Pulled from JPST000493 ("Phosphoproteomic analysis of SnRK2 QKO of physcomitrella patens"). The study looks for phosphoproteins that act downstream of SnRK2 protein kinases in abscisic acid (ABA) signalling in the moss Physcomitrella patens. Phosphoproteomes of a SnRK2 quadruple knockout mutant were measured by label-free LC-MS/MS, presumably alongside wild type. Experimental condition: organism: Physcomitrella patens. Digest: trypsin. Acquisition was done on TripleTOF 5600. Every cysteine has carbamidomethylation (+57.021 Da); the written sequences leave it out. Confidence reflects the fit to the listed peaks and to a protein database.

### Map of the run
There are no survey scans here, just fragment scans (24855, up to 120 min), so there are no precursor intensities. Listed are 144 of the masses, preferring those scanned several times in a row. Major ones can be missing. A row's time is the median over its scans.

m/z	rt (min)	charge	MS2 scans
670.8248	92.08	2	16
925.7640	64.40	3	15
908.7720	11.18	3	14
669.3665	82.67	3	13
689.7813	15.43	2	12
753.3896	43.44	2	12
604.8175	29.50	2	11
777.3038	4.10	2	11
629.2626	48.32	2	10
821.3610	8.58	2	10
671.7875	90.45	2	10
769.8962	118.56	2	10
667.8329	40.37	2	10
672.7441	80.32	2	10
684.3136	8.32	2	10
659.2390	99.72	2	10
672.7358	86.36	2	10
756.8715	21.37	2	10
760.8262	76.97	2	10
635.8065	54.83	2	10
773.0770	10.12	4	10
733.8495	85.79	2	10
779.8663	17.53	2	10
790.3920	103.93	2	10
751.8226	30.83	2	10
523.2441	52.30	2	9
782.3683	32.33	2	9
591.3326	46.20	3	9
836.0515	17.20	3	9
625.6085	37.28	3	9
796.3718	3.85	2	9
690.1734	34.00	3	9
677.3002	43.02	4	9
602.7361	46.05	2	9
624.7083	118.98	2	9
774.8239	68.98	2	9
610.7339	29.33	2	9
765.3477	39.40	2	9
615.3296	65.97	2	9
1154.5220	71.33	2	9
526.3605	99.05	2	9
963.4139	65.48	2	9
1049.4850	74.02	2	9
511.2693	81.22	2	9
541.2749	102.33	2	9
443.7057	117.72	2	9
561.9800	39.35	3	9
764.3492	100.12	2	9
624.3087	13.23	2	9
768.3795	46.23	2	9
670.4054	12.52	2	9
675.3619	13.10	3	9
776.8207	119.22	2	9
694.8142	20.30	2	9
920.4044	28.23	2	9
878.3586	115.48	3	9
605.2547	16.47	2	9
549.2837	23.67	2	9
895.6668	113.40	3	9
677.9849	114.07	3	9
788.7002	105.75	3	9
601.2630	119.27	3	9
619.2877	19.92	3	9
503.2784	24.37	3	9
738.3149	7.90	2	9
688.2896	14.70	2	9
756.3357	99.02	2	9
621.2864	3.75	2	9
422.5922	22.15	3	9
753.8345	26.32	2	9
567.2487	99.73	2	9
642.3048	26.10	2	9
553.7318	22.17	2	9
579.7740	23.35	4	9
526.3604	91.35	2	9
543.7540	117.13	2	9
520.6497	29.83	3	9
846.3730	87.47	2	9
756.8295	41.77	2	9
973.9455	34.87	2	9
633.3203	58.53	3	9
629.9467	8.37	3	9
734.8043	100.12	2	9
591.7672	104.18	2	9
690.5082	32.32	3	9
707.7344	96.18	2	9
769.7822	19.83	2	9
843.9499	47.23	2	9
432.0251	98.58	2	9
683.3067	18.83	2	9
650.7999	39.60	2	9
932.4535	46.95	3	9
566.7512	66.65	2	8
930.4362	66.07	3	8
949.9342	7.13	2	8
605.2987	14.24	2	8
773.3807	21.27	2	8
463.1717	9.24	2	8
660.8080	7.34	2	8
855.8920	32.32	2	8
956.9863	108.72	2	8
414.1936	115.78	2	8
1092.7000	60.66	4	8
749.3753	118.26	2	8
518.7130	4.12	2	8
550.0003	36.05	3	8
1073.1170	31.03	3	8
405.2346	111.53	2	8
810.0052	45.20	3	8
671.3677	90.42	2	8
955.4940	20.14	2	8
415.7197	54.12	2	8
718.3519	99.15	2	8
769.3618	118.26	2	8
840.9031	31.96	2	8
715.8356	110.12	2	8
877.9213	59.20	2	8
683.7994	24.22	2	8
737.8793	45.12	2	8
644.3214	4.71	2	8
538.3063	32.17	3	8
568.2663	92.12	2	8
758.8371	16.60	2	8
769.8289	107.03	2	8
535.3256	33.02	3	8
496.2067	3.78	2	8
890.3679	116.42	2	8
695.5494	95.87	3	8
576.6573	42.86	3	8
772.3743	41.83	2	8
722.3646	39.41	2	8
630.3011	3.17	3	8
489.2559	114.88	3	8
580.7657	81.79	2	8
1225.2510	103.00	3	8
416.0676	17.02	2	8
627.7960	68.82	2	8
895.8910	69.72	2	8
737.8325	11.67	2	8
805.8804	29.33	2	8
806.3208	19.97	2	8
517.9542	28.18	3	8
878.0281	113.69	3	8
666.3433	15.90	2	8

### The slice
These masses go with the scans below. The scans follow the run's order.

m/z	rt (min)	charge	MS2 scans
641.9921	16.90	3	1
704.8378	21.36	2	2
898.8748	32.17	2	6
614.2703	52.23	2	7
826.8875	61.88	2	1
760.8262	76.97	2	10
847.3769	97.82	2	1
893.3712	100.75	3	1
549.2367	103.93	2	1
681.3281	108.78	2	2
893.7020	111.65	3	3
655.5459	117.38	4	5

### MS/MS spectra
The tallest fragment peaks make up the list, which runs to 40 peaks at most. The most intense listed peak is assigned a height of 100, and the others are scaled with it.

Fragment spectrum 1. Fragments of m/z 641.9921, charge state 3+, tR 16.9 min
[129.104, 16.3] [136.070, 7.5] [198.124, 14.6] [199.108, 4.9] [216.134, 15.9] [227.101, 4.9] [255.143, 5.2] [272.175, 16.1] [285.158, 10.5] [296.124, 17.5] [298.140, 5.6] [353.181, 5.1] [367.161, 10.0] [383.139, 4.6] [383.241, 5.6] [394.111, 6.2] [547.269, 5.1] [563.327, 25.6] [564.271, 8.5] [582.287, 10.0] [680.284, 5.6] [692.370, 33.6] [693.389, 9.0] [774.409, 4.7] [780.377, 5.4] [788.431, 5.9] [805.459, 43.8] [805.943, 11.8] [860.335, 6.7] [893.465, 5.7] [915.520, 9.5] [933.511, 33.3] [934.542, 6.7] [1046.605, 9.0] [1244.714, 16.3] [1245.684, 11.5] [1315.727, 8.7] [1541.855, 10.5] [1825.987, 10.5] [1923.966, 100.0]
Interpreted peaks:
272.18,y2 +PR
563.33,y4 +YK
692.37,y5 +E
805.46,y6 +L
933.51,y7 +Q
1046.61,y8 +L
1244.71,y10 +PT
1315.73,y11 +A
1541.86,y13 +PE
216.13,b2 +SK
383.14,b3 +S[+79.9663]
255.14,y2-NH3
383.24,y3-NH3
788.43,y6-NH3
915.52,y7-H2O
805.94,y14-H3PO4^2
198.12,b2-H2O
199.11,b2-NH3
285.16,b3-H3PO4
582.29,b6-H3PO4
780.38,b8-H3PO4
893.47,b9-H3PO4
1923.97,precursor
227.10,int(PE)
298.14,int(PEA)
Proposed peptide: SKS[+79.9663]PEAPTLQLEYKPR, firm, 98%

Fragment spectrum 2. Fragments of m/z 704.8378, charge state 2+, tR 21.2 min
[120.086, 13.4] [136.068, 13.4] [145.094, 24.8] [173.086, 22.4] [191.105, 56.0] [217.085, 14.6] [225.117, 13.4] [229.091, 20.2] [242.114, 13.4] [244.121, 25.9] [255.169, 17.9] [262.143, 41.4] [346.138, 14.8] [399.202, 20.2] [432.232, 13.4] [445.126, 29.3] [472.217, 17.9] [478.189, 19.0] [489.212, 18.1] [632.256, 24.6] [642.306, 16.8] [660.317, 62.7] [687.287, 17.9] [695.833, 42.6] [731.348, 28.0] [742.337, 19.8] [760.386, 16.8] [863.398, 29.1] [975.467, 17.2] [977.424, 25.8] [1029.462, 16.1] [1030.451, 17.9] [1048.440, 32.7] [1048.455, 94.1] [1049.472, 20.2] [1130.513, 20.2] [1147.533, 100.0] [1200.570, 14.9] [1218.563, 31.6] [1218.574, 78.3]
Interpreted peaks:
191.11,y2 +TA
262.14,y3 +A
863.40,b9
977.42,b10 +N
1048.46,b11 +A
1147.53,b12 +V
1218.57,b13 +A
242.11,b3-H2O
632.26,b7-H2O
731.35,b8-H2O
1030.45,b11-H2O
1130.51,b12-NH3
1200.57,b13-H2O
695.83,precursor-H2O^2
229.09,int(NN)
399.20,int(VNNA)
Proposed peptide: TASEGGFVNNAVATA, good, 85%; alternatively another sequence or form, speculative, 15%

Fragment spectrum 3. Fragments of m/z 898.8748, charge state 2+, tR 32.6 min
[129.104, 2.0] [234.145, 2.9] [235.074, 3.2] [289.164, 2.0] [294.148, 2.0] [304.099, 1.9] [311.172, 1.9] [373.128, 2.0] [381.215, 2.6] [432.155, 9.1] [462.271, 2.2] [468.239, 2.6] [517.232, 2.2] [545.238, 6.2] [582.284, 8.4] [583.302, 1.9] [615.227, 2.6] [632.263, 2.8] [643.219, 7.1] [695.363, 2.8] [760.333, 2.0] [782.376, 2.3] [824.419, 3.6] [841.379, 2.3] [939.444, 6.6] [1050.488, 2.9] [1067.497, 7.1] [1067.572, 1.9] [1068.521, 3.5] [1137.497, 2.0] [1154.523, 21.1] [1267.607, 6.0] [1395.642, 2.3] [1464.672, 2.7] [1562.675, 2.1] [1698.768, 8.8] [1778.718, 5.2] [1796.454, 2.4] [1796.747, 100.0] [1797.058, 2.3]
Interpreted peaks:
234.15,y2 +SK
381.22,y3 +F
468.24,y4 +S
582.28,y5 +N
695.36,y6 +I
824.42,y7 +E
939.44,y8 +D
1067.50,y9 +Q
1154.52,y10 +S
1267.61,y11 +L
1562.68,y13 +S[+79.9663]Q
235.07,b2 +SM[+15.9949]
643.22,b5 +S[+79.9663]QL
1050.49,y9-NH3
1137.50,y10-NH3
1464.67,y13-H3PO4
304.10,b3-H3PO4
432.16,b4-H3PO4
545.24,b5-H3PO4
632.26,b6-H3PO4
760.33,b7-H3PO4
1796.75,precursor
Proposed peptide: SM[+15.9949]S[+79.9663]QLSQDEINSFSK, firm, 98%

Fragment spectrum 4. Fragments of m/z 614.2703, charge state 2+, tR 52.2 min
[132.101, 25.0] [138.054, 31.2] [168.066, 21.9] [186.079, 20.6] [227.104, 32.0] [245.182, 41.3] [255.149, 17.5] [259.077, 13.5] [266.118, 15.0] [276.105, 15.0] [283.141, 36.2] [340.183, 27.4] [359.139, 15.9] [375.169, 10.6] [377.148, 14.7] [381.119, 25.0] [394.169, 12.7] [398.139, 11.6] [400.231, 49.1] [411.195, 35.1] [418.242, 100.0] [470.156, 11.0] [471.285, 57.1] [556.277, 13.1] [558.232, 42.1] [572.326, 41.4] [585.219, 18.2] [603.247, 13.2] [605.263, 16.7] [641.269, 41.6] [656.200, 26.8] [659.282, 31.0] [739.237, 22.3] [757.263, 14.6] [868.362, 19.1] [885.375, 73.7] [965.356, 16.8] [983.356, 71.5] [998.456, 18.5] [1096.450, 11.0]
Interpreted peaks:
132.10,y1 +L
245.18,y2 +L
471.29,y4 +PE
572.33,y5 +T
381.12,b3 +S[+79.9663]NV
656.20,b5 +QM[+15.9949]
757.26,b6 +T
983.36,b8 +PE
1096.45,b9 +L
283.14,b3-H3PO4
411.20,b4-H3PO4
558.23,b5-H3PO4
659.28,b6-H3PO4
739.24,b6-H2O
885.38,b8-H3PO4
965.36,b8-H2O
998.46,b9-H3PO4
605.26,precursor-H2O^2
227.10,int(PE)
359.14,int(QM[+15.9949]T-H2O)
375.17,int(VQM[+15.9949])
377.15,int(QM[+15.9949]T)
Proposed peptide: S[+79.9663]NVQM[+15.9949]TPELL, firm, 99%

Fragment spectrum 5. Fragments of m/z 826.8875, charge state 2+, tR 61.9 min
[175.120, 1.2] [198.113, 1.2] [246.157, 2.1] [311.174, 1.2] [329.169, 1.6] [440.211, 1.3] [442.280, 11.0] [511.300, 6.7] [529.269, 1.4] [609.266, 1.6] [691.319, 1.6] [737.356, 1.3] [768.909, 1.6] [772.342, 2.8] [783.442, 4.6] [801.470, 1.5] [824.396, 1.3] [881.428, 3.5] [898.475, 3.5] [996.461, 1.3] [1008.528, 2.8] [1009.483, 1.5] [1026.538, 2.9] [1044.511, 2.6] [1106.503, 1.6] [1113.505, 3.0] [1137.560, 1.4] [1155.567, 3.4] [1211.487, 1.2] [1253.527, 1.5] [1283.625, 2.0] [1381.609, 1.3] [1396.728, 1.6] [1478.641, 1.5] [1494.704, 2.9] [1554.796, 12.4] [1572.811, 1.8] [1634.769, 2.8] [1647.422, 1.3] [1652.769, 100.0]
Interpreted peaks:
175.12,y1 +R
246.16,y2 +A
442.28,y4 +PV
609.27,y5 +S[+79.9663]
737.36,y6 +K
824.40,y7 +S
881.43,y8 +G
996.46,y9 +D
1253.53,y11 +EQ
1381.61,y13 +GA
691.32,y13^2
1494.70,y14 +L
529.27,b6
772.34,b8 +QD
1044.51,b11 +GSK
1211.49,b12 +S[+79.9663]
1478.64,b15 +PVA
511.30,y5-H3PO4
783.44,y8-H3PO4
898.48,y9-H3PO4
1026.54,y10-H3PO4
1106.50,y10-H2O
1155.57,y11-H3PO4
1283.63,y13-H3PO4
1396.73,y14-H3PO4
311.17,b4-H2O
1113.51,b12-H3PO4
1652.77,precursor
Proposed peptide: ASLGAEQDGSKS[+79.9663]PVAR, firm, 99%

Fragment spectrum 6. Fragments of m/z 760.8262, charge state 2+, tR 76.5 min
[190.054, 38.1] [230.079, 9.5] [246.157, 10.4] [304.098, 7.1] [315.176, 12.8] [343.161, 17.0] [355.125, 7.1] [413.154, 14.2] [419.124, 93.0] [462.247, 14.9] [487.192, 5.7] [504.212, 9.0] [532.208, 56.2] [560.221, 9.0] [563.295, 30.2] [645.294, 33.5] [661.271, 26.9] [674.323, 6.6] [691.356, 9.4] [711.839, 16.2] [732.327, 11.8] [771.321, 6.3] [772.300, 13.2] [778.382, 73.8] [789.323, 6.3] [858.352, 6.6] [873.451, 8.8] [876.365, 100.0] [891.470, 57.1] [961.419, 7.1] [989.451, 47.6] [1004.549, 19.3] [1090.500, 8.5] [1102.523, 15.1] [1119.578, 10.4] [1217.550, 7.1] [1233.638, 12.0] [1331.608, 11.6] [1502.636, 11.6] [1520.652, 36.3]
Interpreted peaks:
246.16,y2 +AR
413.15,y3 +S[+79.9663]
560.22,y4 +F
661.27,y5 +T
789.32,y6 +Q
876.37,y7 +S
989.45,y8 +L
1102.52,y9 +L
1217.55,y10 +D
1331.61,y11 +N
190.05,b1 +[+42.0106]-M[+15.9949]
304.10,b2 +N
419.12,b3 +D
532.21,b4 +L
645.29,b5 +L
732.33,b6 +S
961.42,b8 +QT
315.18,y3-H3PO4
462.25,y4-H3PO4
563.30,y5-H3PO4
691.36,y6-H3PO4
771.32,y6-H2O
772.30,y6-NH3
778.38,y7-H3PO4
858.35,y7-H2O
891.47,y8-H3PO4
1004.55,y9-H3PO4
1119.58,y10-H3PO4
1233.64,y11-H3PO4
355.13,b3-CH4SO
1090.50,b9-H2O
504.21,a4
711.84,precursor-H3PO4^2
1520.65,precursor
230.08,int(ND)
343.16,int(NDL)
Proposed peptide: [+42.0106]-M[+15.9949]NDLLSQTFS[+79.9663]AR, firm, 99%

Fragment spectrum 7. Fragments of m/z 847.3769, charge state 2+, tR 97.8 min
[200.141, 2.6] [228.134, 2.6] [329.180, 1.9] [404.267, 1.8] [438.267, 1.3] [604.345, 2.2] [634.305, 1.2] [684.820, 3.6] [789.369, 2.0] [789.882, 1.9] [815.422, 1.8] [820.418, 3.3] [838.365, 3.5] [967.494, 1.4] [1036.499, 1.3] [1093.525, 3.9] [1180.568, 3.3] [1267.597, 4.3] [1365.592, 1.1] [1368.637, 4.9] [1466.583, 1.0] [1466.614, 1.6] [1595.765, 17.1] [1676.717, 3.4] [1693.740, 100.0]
Interpreted peaks:
404.27,y3 +TRK
604.35,y5 +AE
820.42,y7 +SE
967.49,y8 +F
1365.59,y12
1466.61,y13 +T
228.13,b2 +NL
329.18,b3 +T
1036.50,y9-H3PO4
1093.53,y10-H3PO4
1180.57,y11-H3PO4
1267.60,y12-H3PO4
634.31,y12-H3PO4^2
1368.64,y13-H3PO4
684.82,y13-H3PO4^2
200.14,a2
838.37,precursor-H2O^2
1693.74,precursor
Proposed peptide: NLTSSGS[+79.9663]FSEAETRK, fair, 80%; alternatively NLTSS[+79.9663]GSFSEAETRK, speculative, 15%
The peaks do not settle the modification site.

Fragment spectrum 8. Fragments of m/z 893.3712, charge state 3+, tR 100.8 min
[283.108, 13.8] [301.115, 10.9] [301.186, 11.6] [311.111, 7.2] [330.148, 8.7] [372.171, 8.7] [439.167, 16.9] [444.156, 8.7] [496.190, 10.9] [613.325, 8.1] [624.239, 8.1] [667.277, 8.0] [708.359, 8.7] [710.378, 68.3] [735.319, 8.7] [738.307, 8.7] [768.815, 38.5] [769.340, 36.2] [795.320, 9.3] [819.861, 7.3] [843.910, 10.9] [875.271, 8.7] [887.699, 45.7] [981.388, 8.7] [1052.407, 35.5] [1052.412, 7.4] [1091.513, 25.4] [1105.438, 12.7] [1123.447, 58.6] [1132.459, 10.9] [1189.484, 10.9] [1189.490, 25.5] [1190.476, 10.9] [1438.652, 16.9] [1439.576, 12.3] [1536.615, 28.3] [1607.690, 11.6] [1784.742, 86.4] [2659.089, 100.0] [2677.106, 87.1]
Interpreted peaks:
301.19,y3 +GPK
613.33,y7
710.38,y8 +P
311.11,b2 +M[+15.9949]Y
439.17,b3 +Q
496.19,b4 +G
624.24,b6 +GA
795.32,b9 +GGG
981.39,b11 +EG
1052.41,b12 +A
1123.45,b13 +A
1132.46,y12-H2O
1189.49,y13-H2O
1190.48,y13-NH3
1439.58,y15-H2O
1536.62,y16-H2O
768.82,y16-H2O^2
1607.69,y17-H2O
1105.44,b13-H2O
283.11,a2
2677.11,precursor
301.12,int(GGGE)
Proposed peptide: M[+15.9949]YQGGAGGGEGAAPSYGGTDS[+79.9663]PPSGAGPK via the M+1 peak, fair, 80%; alternatively M[+15.9949]YQGGAGGGEGAAPSYGGT[+79.9663]DSPPSGAGPK via the M+1 peak, speculative, 5%
The peaks do not settle the modification site.

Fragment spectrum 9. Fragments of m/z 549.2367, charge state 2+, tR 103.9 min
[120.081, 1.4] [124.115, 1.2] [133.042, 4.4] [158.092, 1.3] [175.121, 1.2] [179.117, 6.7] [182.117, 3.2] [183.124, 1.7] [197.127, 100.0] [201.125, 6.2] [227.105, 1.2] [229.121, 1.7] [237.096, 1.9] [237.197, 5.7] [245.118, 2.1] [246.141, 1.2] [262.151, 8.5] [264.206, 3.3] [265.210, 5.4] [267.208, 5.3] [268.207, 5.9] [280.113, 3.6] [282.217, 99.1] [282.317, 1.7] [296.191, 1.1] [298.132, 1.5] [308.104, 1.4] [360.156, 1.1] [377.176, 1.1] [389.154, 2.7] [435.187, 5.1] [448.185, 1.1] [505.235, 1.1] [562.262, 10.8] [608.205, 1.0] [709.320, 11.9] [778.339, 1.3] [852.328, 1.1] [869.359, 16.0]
Interpreted peaks:
175.12,y1 +R
262.15,y2 +S
377.18,y3 +D
505.24,y4 +Q
562.26,y5 +G
709.32,y6 +F
869.36,y7 +C
435.19,y7^2
229.12,b2 +DI
389.15,b3 +C
158.09,y1-NH3
360.16,y3-NH3
852.33,y7-NH3
201.13,a2
448.19,int(FGQD)
120.08,immonium F
Proposed peptide: DICFGQDSR, firm, 99%

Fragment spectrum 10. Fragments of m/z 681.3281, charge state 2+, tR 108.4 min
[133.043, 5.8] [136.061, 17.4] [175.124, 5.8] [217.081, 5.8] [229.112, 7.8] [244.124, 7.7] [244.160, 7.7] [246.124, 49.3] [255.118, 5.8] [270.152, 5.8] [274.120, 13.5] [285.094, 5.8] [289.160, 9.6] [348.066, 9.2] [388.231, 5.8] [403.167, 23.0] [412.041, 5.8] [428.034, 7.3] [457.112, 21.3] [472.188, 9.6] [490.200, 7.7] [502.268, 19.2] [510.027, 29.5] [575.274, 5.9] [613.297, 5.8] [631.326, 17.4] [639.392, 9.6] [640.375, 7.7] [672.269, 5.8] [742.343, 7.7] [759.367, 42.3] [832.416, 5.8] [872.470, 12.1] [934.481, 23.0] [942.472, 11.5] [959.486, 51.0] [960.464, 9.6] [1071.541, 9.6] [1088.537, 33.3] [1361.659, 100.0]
Interpreted peaks:
289.16,y2 +NR
388.23,y3 +V
502.27,y4 +N
631.33,y5 +E
759.37,y6 +Q
872.47,y7 +L
959.49,y8 +S
1088.54,y9 +E
274.12,b2 +CL
403.17,b3 +E
490.20,b4 +S
613.30,y5-H2O
742.34,y6-NH3
942.47,y8-NH3
472.19,b4-H2O
133.04,a1
246.12,a2
1361.66,precursor
217.08,int(ES)
Proposed peptide: CLESLQENVNR, firm, 99%

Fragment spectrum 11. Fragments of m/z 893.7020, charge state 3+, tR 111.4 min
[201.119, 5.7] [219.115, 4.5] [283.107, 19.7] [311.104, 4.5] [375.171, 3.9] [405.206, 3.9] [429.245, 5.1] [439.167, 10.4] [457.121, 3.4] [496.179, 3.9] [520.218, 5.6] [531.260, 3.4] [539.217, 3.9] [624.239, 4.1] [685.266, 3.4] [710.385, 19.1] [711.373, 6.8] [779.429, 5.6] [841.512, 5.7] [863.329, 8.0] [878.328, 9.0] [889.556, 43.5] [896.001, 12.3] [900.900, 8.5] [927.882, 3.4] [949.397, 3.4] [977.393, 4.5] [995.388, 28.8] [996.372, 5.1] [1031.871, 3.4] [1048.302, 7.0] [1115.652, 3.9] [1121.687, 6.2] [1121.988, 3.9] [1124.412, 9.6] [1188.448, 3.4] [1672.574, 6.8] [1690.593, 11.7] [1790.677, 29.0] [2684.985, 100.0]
Interpreted peaks:
429.25,y5
710.39,y8 +PPS
311.10,b2 +M[+15.9949]Y
439.17,b3 +Q
496.18,b4 +G
624.24,b6 +GA
283.11,a2
Proposed peptide: M[+15.9949]YQGGAGGGEGAAPSYGGTDS[+79.9663]PPSGAGPK via the M+2 peak, tentative, 45%; alternatively M[+15.9949]YQGGAGGGEGAAPSYGGT[+79.9663]DSPPSGAGPK via the M+2 peak, speculative, 5%; alternatively another sequence or form, tentative, 50%
The peaks do not settle the modification site.

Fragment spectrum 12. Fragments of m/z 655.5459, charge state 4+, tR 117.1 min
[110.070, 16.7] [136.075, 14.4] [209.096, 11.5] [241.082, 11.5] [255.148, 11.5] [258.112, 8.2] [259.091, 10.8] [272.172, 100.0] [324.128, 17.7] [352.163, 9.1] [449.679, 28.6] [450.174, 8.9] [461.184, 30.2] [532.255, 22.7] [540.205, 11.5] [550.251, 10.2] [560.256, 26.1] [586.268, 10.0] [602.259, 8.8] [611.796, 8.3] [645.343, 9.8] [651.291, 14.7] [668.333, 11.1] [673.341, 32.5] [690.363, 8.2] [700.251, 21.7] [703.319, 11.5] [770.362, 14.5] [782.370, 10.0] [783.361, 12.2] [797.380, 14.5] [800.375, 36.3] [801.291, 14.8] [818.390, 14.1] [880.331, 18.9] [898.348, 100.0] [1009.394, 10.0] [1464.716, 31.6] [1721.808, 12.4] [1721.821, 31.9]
Interpreted peaks:
272.17,y2 +PR
700.25,y5 +CST[+79.9663]
801.29,y6 +T
898.35,y7 +P
449.68,y7^2
324.13,b3 +HAD
461.18,b4 +H
560.26,b5 +V
673.34,b6 +L
611.80,b10^2
668.33,b11^2 +L
1464.72,b12 +E
797.38,b13^2 +E
1721.81,b14 +Q
255.15,y2-NH3
703.32,y6-H3PO4
352.16,y6-H3PO4^2
800.38,y7-H3PO4
880.33,y7-H2O
1009.39,y8-NH3
645.34,a6
651.29,precursor-NH3^4
241.08,int(EE-H2O)
259.09,int(EE)
550.25,int(KEEY)
110.07,immonium H
136.08,immonium Y
Proposed peptide: HADHVLKEEYLEEQPTCST[+79.9663]PR, good, 85%; alternatively HADHVLKEEYLEEQPTCS[+79.9663]TPR, speculative, 10%
The peaks do not settle the modification site.

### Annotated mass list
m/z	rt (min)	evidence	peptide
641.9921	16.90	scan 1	SKS[+79.9663]PEAPTLQLEYKPR
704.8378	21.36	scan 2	TASEGGFVNNAVATA
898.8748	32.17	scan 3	SM[+15.9949]S[+79.9663]QLSQDEINSFSK
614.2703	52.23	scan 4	S[+79.9663]NVQM[+15.9949]TPELL
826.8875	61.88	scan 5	ASLGAEQDGSKS[+79.9663]PVAR
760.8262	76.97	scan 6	[+42.0106]-M[+15.9949]NDLLSQTFS[+79.9663]AR
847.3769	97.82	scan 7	NLTSSGS[+79.9663]FSEAETRK (site uncertain)
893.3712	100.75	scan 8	M[+15.9949]YQGGAGGGEGAAPSYGGTDS[+79.9663]PPSGAGPK via the M+1 peak (site uncertain)
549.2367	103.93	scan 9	DICFGQDSR
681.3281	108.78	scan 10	CLESLQENVNR
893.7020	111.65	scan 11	M[+15.9949]YQGGAGGGEGAAPSYGGTDS[+79.9663]PPSGAGPK via the M+2 peak (only a guess)
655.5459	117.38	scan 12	HADHVLKEEYLEEQPTCST[+79.9663]PR (site uncertain)